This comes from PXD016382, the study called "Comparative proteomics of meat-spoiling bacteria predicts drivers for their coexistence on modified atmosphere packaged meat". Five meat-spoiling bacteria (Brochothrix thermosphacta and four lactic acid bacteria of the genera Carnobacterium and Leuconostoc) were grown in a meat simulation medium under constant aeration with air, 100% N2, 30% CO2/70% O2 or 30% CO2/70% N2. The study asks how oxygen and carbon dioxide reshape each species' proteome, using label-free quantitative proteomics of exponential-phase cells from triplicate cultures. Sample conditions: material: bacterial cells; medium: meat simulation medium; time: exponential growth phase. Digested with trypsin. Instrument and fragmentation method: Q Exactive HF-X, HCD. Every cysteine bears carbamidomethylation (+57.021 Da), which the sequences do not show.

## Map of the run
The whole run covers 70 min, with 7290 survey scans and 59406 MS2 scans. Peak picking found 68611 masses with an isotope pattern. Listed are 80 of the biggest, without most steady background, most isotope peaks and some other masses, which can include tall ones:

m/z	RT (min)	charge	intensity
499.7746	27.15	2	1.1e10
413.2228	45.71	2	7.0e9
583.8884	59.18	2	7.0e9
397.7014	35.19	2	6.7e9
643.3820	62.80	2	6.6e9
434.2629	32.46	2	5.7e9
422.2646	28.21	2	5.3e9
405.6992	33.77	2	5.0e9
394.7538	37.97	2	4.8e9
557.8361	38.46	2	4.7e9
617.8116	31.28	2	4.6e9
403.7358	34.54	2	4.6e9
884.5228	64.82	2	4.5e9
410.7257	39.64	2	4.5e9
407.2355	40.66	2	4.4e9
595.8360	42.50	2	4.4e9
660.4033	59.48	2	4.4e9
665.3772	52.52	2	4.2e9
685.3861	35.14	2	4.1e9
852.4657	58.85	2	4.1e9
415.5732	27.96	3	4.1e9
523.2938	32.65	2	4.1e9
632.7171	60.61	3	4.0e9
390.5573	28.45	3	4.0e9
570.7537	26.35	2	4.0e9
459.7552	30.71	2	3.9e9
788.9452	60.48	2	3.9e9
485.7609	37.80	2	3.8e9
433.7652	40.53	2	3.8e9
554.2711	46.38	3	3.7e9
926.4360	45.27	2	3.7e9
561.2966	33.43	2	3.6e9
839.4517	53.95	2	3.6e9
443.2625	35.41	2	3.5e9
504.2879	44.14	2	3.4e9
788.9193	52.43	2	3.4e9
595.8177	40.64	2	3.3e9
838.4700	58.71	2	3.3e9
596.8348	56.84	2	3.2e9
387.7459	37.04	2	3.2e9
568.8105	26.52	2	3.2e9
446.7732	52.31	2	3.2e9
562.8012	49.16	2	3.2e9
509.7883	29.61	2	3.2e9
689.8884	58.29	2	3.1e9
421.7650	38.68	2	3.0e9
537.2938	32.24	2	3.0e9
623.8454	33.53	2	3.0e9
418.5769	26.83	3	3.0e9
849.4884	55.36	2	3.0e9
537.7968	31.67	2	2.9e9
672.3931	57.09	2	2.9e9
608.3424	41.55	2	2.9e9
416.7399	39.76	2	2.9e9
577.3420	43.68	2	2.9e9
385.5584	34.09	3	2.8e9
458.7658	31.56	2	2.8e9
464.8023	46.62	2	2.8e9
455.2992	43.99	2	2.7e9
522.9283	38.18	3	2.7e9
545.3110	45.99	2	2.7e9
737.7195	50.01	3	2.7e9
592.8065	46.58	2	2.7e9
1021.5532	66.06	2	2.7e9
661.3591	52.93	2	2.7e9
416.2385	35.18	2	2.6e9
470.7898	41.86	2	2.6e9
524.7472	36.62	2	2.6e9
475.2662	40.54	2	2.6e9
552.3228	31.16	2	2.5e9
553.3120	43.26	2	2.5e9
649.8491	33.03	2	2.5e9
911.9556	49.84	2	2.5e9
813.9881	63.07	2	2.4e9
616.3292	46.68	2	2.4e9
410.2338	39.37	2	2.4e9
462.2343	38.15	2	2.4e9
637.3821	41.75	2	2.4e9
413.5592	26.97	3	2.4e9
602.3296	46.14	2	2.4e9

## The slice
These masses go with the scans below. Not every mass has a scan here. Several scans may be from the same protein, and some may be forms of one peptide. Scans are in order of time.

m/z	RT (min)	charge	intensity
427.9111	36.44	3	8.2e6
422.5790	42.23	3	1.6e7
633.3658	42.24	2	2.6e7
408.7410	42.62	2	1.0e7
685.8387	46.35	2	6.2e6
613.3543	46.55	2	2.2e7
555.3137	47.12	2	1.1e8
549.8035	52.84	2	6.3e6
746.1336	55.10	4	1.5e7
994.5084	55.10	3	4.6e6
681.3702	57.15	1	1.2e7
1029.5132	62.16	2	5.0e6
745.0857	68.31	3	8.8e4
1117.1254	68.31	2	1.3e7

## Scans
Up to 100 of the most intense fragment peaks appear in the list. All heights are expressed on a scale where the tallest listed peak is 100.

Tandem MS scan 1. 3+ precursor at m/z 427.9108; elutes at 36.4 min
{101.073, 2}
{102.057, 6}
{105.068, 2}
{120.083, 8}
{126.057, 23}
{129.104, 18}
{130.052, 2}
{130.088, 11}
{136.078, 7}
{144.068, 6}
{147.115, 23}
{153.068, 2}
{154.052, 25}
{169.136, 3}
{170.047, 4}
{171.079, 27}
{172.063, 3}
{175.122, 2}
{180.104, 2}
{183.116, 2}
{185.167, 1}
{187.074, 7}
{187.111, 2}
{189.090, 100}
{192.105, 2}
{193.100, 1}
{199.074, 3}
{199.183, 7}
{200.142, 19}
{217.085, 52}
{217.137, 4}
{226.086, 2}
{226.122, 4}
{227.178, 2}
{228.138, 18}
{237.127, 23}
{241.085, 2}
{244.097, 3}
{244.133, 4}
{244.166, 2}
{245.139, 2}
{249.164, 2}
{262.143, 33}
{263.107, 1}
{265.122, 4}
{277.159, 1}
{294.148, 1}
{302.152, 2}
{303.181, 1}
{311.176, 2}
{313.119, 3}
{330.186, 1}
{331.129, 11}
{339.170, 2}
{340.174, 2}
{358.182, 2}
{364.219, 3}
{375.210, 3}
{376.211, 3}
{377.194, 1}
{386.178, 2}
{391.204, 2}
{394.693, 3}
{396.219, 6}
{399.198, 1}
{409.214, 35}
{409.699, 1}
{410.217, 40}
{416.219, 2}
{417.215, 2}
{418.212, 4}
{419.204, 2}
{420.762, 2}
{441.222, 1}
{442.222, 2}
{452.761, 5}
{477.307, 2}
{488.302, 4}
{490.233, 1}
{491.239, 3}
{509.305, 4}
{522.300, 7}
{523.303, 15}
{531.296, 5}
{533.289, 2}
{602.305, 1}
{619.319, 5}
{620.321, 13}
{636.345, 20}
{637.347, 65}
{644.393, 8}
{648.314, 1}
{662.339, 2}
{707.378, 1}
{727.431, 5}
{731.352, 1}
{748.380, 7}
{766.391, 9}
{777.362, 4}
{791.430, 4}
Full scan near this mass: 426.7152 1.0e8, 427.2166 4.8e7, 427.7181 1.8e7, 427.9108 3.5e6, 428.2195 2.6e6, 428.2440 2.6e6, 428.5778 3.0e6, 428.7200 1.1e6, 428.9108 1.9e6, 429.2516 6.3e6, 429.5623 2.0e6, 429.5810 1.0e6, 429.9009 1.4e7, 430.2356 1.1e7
Best hit: TYLIM(ox)GVANKR (probable)
Source protein: Enoyl-[acyl-carrier-protein] reductase [NADH] (fabI, A0A1D2KV25)
Assignments:
* 136.08 = Y immonium
* 175.12 = y1
* 237.13 = a2
* 265.12 = b2
* 364.22 = y7-CH4SO^2
* 396.22 = y7^2
* 420.76 = y8-CH4SO^2
* 452.76 = y8^2
* 477.31 = y9-CH4SO^2
* 488.30 = y4
* 509.31 = y9^2
* 620.32 = b5-H2O
* 644.39 = y6
* 727.43 = y7-CH4SO
* 791.43 = y7
Apparently also in the isolation window: SENIFDK [z=2] - y1 147.12, b2 217.09, y2 262.14, b3 331.13, y3 409.21, y4 522.30, y5 636.35

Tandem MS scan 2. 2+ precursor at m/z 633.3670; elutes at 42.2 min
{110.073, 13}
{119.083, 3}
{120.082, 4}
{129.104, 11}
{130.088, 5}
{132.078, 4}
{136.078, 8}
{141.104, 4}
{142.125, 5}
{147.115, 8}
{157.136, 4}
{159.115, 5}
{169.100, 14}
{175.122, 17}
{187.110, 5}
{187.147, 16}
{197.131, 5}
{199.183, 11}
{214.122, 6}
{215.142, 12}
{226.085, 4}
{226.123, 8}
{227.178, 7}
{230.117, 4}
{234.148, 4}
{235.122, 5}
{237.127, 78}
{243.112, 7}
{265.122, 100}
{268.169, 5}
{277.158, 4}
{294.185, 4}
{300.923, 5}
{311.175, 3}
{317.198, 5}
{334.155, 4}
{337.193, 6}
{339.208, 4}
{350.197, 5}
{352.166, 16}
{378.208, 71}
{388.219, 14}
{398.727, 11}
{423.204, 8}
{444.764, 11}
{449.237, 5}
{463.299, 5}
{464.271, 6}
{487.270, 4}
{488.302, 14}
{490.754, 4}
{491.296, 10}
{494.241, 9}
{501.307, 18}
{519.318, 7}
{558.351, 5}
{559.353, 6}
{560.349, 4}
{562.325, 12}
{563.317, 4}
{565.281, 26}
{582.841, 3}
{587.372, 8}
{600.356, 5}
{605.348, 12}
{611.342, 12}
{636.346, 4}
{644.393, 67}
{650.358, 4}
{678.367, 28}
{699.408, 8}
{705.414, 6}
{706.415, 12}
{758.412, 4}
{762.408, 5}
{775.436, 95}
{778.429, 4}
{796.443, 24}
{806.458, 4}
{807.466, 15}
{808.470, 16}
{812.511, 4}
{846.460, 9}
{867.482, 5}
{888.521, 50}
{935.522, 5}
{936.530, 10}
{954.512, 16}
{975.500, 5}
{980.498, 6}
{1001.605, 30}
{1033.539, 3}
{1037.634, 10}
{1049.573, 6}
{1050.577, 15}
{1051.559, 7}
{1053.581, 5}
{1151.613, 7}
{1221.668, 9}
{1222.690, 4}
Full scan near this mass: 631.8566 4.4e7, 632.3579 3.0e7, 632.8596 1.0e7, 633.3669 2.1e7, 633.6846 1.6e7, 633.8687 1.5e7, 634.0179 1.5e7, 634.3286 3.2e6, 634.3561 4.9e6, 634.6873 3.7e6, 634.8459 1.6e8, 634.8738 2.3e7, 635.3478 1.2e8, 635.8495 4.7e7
Relative to scan 1, the neutral mass is about 15.99 Da lighter. Recurring here: scan 1's b2, y1, y4 and y6. Moved by the same mass, divided by the ion's charge: scan 1's y7 to 775.44, y7^2 to 388.22, y8^2 to 444.76, y9^2 to 501.31.
Best hit: TYLIMGVANKR (secure)
Source protein: Enoyl-[acyl-carrier-protein] reductase [NADH] (fabI, A0A1D2KV25)
Assignments:
* 136.08 = Y immonium
* 175.12 = y1
* 199.18 = internal LI-CO
* 227.18 = internal LI
* 237.13 = a2
* 265.12 = b2
* 277.16 = internal YL
* 378.21 = b3
* 388.22 = y7^2
* 444.76 = y8^2
* 463.30 = a4
* 488.30 = y4
* 491.30 = b4
* 501.31 = y9^2
* 582.84 = y10^2
* 587.37 = y5
* 644.39 = y6
* 758.41 = y7-NH3
* 775.44 = y7
* 778.43 = b7
* 888.52 = y8
* 1001.61 = y9

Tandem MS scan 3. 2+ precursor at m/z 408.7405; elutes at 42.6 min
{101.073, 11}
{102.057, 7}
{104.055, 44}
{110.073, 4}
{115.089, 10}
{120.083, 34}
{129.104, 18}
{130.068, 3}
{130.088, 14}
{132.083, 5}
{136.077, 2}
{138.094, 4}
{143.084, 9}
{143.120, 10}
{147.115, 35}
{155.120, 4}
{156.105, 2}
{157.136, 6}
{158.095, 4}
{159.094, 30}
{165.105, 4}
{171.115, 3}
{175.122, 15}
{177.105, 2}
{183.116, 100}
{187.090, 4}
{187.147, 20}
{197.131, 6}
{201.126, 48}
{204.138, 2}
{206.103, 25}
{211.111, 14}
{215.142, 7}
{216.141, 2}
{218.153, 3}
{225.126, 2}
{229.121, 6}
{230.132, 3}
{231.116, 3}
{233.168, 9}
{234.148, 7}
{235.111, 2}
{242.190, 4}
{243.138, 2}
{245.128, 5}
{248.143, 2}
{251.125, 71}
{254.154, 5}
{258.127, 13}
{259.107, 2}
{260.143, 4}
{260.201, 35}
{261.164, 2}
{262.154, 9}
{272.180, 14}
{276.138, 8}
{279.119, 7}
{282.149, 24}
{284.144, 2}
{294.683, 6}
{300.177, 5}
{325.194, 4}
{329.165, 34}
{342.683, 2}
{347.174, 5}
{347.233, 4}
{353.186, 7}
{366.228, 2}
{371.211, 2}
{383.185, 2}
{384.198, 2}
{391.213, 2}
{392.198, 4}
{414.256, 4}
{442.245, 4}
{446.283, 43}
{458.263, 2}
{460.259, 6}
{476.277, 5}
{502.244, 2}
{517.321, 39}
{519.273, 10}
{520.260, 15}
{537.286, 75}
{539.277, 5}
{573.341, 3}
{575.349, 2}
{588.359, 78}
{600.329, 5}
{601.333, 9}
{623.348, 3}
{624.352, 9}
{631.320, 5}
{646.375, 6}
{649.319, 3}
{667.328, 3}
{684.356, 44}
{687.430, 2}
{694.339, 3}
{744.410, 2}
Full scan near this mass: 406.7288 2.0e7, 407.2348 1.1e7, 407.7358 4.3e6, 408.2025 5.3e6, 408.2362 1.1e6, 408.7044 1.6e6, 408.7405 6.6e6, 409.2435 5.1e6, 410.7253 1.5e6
Best hit: EVAAWIK (secure)
Source protein: ABC transporter substrate-binding protein (BTBSAS_10010, A0A1D2KS97)
Assignments:
* 102.06 = a1
* 129.10 = y1-H2O
* 130.09 = y1-NH3
* 147.12 = y1
* 159.09 = W immonium
* 201.13 = a2
* 211.11 = b2-H2O
* 229.12 = b2
* 242.19 = y2-H2O
* 260.20 = y2
* 282.15 = b3-H2O
* 294.68 = y5^2
* 329.17 = internal AAW
* 353.19 = b4-H2O
* 371.21 = internal AWI
* 446.28 = y3
* 517.32 = y4
* 588.36 = y5
* 687.43 = y6

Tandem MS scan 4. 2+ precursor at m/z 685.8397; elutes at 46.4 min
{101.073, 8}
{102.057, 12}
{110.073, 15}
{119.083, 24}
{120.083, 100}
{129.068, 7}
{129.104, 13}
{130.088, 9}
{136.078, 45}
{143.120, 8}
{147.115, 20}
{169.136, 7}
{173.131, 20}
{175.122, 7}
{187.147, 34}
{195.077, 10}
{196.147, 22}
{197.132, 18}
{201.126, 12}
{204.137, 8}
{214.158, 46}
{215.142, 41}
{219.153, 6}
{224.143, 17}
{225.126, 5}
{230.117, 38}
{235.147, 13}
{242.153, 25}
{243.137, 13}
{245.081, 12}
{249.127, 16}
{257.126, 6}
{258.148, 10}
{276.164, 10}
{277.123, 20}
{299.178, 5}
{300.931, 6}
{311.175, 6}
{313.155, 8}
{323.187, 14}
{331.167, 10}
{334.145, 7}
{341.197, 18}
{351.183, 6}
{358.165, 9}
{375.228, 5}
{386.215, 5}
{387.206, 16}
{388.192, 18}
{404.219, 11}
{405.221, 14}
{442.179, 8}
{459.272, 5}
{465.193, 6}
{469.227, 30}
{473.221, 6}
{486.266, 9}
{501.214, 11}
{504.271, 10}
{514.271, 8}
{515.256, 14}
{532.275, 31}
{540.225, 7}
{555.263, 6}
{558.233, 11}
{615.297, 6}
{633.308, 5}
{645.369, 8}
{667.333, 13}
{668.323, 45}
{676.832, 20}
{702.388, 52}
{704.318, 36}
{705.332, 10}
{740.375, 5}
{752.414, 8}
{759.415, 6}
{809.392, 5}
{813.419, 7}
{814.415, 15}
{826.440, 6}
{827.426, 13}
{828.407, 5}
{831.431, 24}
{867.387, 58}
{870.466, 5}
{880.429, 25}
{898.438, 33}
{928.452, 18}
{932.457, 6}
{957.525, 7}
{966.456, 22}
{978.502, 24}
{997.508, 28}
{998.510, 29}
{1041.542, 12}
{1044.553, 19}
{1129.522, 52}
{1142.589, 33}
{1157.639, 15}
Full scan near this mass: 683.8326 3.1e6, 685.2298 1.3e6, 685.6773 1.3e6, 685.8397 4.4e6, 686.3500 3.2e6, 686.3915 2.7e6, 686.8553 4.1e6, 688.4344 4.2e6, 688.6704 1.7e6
Best hit: QIYVYGDNWGR (secure)
Source protein: ABC transporter substrate-binding protein (BTBSAS_10010, A0A1D2KS97)
Assignments:
* 101.07 = a1
* 136.08 = Y immonium
* 175.12 = y1
* 214.16 = a2
* 224.14 = b2-H2O
* 225.13 = b2-NH3
* 242.15 = b2
* 387.21 = b3-H2O
* 388.19 = b3-NH3
* 405.22 = b3
* 532.28 = y4
* 676.83 = prec-H2O^2
* 704.32 = y6
* 867.39 = y7
* 966.46 = y8
* 1129.52 = y9
Apparently also in the isolation window: TQTLNFYEVEK [z=2] - y1 147.12, b2 230.12, b3 331.17, y3 375.23, y4 504.27, y6 814.42, y7 928.45, y8 1041.54, y9 1142.59

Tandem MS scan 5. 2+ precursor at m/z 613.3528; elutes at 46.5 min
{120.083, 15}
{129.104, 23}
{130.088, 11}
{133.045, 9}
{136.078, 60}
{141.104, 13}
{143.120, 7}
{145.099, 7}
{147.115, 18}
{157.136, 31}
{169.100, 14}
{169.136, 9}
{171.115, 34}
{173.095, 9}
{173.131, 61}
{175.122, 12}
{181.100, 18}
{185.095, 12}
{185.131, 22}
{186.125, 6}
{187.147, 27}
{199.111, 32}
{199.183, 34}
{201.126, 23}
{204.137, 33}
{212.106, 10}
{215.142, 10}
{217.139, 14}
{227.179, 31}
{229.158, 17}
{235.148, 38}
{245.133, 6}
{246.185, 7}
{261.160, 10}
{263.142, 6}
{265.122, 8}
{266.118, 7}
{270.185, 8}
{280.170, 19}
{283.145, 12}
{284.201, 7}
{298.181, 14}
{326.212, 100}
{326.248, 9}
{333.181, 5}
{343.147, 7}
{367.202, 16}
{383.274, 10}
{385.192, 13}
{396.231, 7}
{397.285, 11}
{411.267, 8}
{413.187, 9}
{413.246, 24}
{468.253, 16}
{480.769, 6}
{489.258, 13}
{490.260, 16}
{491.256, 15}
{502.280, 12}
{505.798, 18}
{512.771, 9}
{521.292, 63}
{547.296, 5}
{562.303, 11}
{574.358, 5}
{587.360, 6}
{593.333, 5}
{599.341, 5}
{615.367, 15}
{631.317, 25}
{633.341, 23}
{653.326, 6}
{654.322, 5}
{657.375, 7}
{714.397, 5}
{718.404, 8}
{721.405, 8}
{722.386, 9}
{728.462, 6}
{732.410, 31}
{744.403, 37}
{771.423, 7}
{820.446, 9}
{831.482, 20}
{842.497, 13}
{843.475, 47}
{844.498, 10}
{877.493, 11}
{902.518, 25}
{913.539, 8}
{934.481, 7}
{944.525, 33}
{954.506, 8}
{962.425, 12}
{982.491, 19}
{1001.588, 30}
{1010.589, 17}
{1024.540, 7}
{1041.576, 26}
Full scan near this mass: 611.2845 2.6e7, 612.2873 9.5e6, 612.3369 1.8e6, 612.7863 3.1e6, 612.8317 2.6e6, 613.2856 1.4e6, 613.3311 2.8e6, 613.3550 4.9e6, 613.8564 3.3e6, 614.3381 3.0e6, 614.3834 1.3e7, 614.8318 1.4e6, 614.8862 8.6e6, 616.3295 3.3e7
Best hit: IAPTVLYTYGK (secure)
Source protein: ABC transporter substrate-binding protein (BTBSAS_10010, A0A1D2KS97)
Assignments:
* 129.10 = y1-H2O
* 130.09 = y1-NH3
* 136.08 = Y immonium
* 147.12 = y1
* 157.14 = a2
* 185.13 = b2
* 186.13 = y2-H2O
* 204.14 = y2
* 280.17 = internal PTV-H2O
* 298.18 = internal PTV
* 367.20 = y3
* 411.27 = internal PTVL
* 468.25 = y4
* 521.29 = y9^2
* 631.32 = y5
* 744.40 = y6
* 843.48 = y7
* 944.53 = y8
* 1041.58 = y9

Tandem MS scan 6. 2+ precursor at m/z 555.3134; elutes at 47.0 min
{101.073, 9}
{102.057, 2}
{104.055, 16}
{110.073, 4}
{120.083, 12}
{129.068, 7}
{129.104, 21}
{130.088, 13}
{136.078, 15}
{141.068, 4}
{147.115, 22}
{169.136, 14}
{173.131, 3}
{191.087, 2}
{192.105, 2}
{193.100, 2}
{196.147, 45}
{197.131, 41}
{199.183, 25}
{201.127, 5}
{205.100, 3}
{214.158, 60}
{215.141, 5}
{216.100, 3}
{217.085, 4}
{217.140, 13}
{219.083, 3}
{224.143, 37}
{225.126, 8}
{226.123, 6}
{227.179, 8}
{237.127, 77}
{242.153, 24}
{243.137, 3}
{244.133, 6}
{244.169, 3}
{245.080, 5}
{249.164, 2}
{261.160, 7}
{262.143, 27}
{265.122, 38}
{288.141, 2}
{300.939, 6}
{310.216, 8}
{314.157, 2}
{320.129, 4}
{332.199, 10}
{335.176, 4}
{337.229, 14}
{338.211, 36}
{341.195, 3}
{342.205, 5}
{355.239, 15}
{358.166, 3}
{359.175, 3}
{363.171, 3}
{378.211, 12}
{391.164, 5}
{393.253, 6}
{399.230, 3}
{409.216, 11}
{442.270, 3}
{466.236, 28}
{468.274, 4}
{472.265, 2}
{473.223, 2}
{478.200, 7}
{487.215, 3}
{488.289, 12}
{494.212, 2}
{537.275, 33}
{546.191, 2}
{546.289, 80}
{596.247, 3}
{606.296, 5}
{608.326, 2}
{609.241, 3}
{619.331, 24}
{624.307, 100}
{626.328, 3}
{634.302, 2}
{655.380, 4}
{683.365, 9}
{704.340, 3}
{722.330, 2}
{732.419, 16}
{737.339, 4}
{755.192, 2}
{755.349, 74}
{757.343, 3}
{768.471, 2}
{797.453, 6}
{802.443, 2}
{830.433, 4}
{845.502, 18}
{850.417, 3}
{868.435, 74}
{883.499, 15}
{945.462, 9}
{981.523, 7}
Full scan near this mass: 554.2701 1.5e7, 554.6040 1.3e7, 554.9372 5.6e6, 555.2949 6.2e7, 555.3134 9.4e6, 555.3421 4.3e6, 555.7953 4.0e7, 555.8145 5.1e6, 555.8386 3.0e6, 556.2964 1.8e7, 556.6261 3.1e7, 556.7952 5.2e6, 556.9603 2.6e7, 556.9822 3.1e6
Compared with scan 2, this peptide measures about 156.11 Da lighter. Shared peaks include scan 2's b2 and b3. Shifted by that mass: that scan's y4 to 332.20 (y3 here), y6 to 488.29 (y5 here), y7 to 619.33 (y6 here), y8 to 732.42 (y7 here), y9 to 845.50 (y8 here).
Best hit: TYLIMGVANK (secure)
Source protein: Enoyl-[acyl-carrier-protein] reductase [NADH] (fabI, A0A1D2KV25)
Assignments:
* 104.06 = M immonium
* 129.10 = y1-H2O
* 130.09 = y1-NH3
* 136.08 = Y immonium
* 147.12 = y1
* 237.13 = a2
* 244.13 = y2-NH3
* 261.16 = y2
* 265.12 = b2
* 288.14 = internal MGV
* 332.20 = y3
* 378.21 = b3
* 488.29 = y5
* 619.33 = y6
* 732.42 = y7
* 845.50 = y8
Apparently also in the isolation window: QLLMSAGFDK [z=2] - b2 242.15, y2 262.14, b3 355.24, y3 409.22, y4 466.24, y5 537.28, y6 624.31, y7 755.35, y8 868.44, y9 981.52

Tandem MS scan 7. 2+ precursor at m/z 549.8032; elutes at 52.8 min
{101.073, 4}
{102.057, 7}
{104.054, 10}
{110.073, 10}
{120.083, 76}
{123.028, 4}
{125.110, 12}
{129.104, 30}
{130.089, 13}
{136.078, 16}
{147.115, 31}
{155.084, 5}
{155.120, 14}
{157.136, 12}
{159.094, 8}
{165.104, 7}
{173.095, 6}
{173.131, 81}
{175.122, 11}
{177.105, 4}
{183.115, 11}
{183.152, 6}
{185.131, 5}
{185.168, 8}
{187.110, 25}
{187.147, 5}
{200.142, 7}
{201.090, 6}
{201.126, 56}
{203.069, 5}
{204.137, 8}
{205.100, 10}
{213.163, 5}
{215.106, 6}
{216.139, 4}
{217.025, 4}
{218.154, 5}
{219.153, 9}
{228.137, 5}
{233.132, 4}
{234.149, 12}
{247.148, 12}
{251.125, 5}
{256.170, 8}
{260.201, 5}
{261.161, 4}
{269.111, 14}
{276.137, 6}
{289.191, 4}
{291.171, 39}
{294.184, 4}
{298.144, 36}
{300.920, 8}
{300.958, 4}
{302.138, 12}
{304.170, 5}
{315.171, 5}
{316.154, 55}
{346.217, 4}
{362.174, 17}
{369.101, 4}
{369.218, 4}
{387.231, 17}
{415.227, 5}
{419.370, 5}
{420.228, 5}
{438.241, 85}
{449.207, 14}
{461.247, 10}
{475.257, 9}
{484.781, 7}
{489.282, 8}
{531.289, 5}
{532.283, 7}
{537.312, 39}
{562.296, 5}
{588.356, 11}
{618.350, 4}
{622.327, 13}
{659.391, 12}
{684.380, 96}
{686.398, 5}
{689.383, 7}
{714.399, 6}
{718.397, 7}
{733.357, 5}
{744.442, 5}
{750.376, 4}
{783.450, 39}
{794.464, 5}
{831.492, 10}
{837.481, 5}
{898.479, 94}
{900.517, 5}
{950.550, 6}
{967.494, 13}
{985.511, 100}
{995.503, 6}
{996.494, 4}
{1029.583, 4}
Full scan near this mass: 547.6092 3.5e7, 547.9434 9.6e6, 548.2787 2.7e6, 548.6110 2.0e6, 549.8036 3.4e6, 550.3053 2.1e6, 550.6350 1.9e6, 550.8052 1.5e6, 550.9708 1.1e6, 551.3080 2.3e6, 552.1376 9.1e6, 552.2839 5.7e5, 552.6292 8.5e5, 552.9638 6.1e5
Best hit: LSDVFVFGSK (secure)
Source protein: Peptidase S54 rhomboid domain-containing protein (CNY62_01805, A0A1D2LBJ5)
Assignments:
* 120.08 = F immonium
* 129.10 = y1-H2O
* 130.09 = y1-NH3
* 147.12 = y1
* 173.13 = a2
* 177.11 = internal FG-CO
* 183.12 = b2-H2O
* 187.11 = internal DV-CO
* 201.13 = b2
* 203.07 = internal SD
* 205.10 = internal FG
* 215.11 = internal DV
* 216.14 = y2-H2O
* 219.15 = internal VF-CO
* 234.15 = y2
* 247.15 = internal VF
* 291.17 = y3
* 298.14 = b3-H2O
* 302.14 = internal SDV
* 304.17 = internal VFG
* 316.15 = b3
* 346.22 = internal VFV
* 362.17 = internal DVF
* 387.23 = a4
* 415.23 = b4
* 420.23 = y4-H2O
* 438.24 = y4
* 449.21 = internal SDVF
* 461.25 = internal DVFV
* 537.31 = y5
* 562.30 = b5
* 684.38 = y6
* 783.45 = y7
* 898.48 = y8
* 967.49 = y9-H2O
* 985.51 = y9

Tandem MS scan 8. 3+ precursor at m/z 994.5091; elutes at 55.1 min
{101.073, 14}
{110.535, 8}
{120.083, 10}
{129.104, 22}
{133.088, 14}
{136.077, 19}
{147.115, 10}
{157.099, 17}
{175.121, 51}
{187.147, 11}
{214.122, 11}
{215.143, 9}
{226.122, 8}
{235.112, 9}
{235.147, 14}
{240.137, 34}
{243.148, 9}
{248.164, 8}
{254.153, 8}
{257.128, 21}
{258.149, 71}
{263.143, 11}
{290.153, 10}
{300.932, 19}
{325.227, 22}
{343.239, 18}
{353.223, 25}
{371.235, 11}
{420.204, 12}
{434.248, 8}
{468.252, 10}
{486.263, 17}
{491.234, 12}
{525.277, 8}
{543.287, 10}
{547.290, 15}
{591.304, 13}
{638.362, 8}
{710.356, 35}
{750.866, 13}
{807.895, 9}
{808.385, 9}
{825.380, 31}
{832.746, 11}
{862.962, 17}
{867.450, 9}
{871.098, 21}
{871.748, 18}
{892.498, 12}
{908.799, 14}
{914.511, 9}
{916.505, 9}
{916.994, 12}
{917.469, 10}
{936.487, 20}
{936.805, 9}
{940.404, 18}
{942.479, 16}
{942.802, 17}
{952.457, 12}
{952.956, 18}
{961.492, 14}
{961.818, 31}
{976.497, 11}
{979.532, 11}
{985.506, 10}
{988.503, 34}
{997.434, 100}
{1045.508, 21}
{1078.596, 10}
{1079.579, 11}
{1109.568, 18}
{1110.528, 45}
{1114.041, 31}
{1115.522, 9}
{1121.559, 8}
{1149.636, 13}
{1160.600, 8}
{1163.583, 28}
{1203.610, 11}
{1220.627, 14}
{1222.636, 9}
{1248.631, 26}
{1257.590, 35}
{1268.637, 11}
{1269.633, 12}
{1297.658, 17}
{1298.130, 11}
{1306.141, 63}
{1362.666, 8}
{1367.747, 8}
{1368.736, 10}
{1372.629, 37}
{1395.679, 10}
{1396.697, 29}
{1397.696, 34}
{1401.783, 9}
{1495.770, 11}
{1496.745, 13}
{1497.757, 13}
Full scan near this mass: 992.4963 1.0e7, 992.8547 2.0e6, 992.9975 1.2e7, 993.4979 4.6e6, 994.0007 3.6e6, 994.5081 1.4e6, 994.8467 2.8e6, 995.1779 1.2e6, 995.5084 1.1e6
Best hit: VGTLN(deam)GIVHSVAFANKDFLGDDYSAVDR (secure)
Source protein: Enoyl-[acyl-carrier-protein] reductase [NADH] (fabI, A0A1D2KV25)
Assignments:
* 120.08 = F immonium
* 129.10 = a2
* 136.08 = Y immonium
* 157.10 = b2
* 175.12 = y1
* 187.15 = internal TL-CO
* 215.14 = internal TL
* 240.14 = b3-H2O
* 243.15 = internal NK
* 258.15 = b3
* 290.15 = y2
* 343.24 = a4
* 353.22 = b4-H2O
* 371.24 = b4
* 468.25 = b5-H2O
* 486.26 = b5
* 525.28 = b6-H2O
* 543.29 = b6
* 547.29 = y5
* 638.36 = b7-H2O
* 710.36 = y6
* 750.87 = y13^2
* 807.90 = y14^2
* 825.38 = y7
* 862.96 = b17^2
* 892.50 = b9
* 936.49 = b18^2
* 940.40 = y8
* 942.48 = y26^3
* 952.46 = y17^2
* 952.96 = y17^2 iso1
* 979.53 = b10
* 988.50 = prec-H2O^3
* 997.43 = y9
* 1045.51 = y19^2
* 1078.60 = b11
* 1110.53 = y10
* 1114.04 = y20^2
* 1149.64 = b12
* 1163.58 = y21^2
* 1248.63 = y23^2
* 1257.59 = y11
* 1306.14 = y24^2
* 1362.67 = y25^2
* 1367.75 = b14
* 1372.63 = y12
* 1395.68 = b27-NH3^2

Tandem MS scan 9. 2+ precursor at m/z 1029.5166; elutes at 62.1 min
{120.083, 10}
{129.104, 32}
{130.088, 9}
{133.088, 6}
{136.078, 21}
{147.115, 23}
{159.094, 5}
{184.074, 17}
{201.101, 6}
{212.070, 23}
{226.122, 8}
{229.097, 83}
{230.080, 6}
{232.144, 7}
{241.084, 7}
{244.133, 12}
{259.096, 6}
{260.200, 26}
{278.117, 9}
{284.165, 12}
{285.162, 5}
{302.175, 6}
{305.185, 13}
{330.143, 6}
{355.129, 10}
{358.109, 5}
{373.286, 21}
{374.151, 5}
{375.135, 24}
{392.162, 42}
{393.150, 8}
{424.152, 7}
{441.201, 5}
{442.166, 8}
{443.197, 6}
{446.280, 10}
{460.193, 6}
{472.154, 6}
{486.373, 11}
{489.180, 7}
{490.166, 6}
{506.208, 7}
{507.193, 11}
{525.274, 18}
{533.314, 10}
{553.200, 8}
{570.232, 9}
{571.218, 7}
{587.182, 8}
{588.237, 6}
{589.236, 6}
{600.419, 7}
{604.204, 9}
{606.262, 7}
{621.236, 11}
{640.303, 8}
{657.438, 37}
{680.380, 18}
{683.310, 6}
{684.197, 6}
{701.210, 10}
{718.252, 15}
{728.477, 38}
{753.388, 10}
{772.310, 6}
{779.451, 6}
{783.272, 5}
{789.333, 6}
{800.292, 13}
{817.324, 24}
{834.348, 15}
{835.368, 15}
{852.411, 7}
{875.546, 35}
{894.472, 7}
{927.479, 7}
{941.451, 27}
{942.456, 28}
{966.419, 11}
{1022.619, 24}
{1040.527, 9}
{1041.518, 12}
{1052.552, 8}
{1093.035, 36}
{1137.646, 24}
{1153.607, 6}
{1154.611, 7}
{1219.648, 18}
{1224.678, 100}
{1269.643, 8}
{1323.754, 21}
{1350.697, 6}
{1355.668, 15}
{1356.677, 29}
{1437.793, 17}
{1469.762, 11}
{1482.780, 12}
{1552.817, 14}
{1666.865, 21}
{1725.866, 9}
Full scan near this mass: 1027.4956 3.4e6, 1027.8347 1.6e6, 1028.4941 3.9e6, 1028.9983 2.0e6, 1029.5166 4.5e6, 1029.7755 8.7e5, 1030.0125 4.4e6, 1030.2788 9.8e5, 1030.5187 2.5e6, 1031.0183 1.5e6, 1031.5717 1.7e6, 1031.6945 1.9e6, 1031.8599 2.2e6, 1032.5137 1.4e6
Best hit: NNYNDNVSDFFAGNLLLK (secure)
Source protein: Peptidase S54 rhomboid domain-containing protein (CNY62_01805, A0A1D2LBJ5)
Assignments:
* 120.08 = F immonium
* 129.10 = y1-H2O
* 130.09 = y1-NH3
* 136.08 = Y immonium
* 147.12 = y1
* 201.10 = a2
* 212.07 = b2-NH3
* 229.10 = b2
* 230.08 = internal ND
* 260.20 = y2
* 278.12 = internal NY
* 285.16 = internal GNL
* 373.29 = y3
* 374.15 = b3-H2O
* 375.14 = b3-NH3
* 392.16 = b3
* 443.20 = internal NDNV
* 486.37 = y4
* 489.18 = b4-NH3
* 506.21 = b4
* 507.19 = internal NYND
* 600.42 = y5
* 604.20 = b5-NH3
* 621.24 = b5
* 657.44 = y6
* 718.25 = b6-NH3
* 728.48 = y7
* 817.32 = b7-NH3
* 834.35 = b7
* 875.55 = y8
* 1022.62 = y9
* 1137.65 = y10
* 1224.68 = y11
* 1323.75 = y12
* 1437.79 = y13
* 1552.82 = y14
* 1666.87 = y15

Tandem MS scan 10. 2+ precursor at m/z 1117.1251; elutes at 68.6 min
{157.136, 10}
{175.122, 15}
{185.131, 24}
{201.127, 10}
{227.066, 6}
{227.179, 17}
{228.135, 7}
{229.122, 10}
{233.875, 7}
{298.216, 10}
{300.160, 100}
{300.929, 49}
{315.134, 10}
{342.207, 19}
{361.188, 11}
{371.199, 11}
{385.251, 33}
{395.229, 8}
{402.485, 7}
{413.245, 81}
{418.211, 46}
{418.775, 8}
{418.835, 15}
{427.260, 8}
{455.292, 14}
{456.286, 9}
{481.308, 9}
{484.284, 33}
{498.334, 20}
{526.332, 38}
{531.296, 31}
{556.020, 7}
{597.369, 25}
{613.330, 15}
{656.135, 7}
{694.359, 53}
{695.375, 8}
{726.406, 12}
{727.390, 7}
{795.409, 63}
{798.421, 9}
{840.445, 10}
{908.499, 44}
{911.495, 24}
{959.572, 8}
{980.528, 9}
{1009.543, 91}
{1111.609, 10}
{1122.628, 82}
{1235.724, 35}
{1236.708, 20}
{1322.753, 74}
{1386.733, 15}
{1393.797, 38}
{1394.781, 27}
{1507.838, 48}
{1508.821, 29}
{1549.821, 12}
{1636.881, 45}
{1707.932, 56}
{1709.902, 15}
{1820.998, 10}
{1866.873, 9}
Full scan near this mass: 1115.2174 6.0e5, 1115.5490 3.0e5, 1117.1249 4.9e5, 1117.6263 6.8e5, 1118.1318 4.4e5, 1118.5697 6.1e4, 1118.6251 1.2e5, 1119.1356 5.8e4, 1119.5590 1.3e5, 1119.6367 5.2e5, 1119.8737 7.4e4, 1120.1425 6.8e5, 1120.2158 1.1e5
Best hit: LADLLAENASLLTLTYLGGER (secure)
Source protein: Enoyl-[acyl-carrier-protein] reductase [NADH] (fabI, A0A1D2KV25)
Assignments:
* 157.14 = a2
* 175.12 = y1
* 185.13 = b2
* 201.13 = internal SL
* 227.18 = internal LL
* 228.14 = internal LGG
* 229.12 = internal DL
* 298.22 = internal LLA
* 300.16 = b3
* 315.13 = internal AEN
* 342.21 = internal DLL
* 361.19 = y3
* 385.25 = a4
* 395.23 = b4-H2O
* 413.25 = b4
* 418.21 = y4
* 427.26 = internal LLAE
* 498.33 = a5
* 526.33 = b5
* 531.30 = y5
* 597.37 = b6
* 694.36 = y6
* 726.41 = b7
* 795.41 = y7
* 840.45 = b8
* 908.50 = y8
* 911.50 = b9
* 980.53 = b10-H2O
* 1009.54 = y9
* 1111.61 = b11
* 1122.63 = y10
* 1235.72 = y11
* 1322.75 = y12
* 1393.80 = y13
* 1507.84 = y14
* 1636.88 = y15
* 1707.93 = y16
* 1821.00 = y17

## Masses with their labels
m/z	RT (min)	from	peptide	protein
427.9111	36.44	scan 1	TYLIM(ox)GVANKR	fabI
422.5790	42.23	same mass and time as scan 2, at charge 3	TYLIMGVANKR	fabI
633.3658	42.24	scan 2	TYLIMGVANKR	fabI
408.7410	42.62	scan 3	EVAAWIK	ABC transporter substrate-binding protein (A0A1D2KS97)
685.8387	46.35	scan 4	QIYVYGDNWGR	ABC transporter substrate-binding protein (A0A1D2KS97)
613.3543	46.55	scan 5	IAPTVLYTYGK	ABC transporter substrate-binding protein (A0A1D2KS97)
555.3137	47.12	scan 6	TYLIMGVANK	fabI
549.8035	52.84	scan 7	LSDVFVFGSK	Peptidase S54 rhomboid domain-containing protein (A0A1D2LBJ5)
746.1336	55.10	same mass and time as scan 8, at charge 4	VGTLN(deam)GIVHSVAFANKDFLGDDYSAVDR	fabI
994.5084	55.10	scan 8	VGTLN(deam)GIVHSVAFANKDFLGDDYSAVDR	fabI
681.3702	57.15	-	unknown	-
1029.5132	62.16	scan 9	NNYNDNVSDFFAGNLLLK	Peptidase S54 rhomboid domain-containing protein (A0A1D2LBJ5)
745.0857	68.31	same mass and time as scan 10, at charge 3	LADLLAENASLLTLTYLGGER	fabI
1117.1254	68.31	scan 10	LADLLAENASLLTLTYLGGER	fabI

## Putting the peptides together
- Scans 1, 2, 6, 8 and 10: 4 peptides of Enoyl-[acyl-carrier-protein] reductase [NADH] (fabI, A0A1D2KV25). These scans cover residues 9-19, 87-114 and 137-157 of its 262 residues.
- Scans 3, 4 and 5: 3 peptides of ABC transporter substrate-binding protein (BTBSAS_10010, A0A1D2KS97). These scans cover residues 128-138, 157-163 and 195-205 of its 307 residues.
- Scans 7 and 9: 2 peptides of Peptidase S54 rhomboid domain-containing protein (CNY62_01805, A0A1D2LBJ5). These scans cover residues 131-140 and 424-441 of its 509 residues.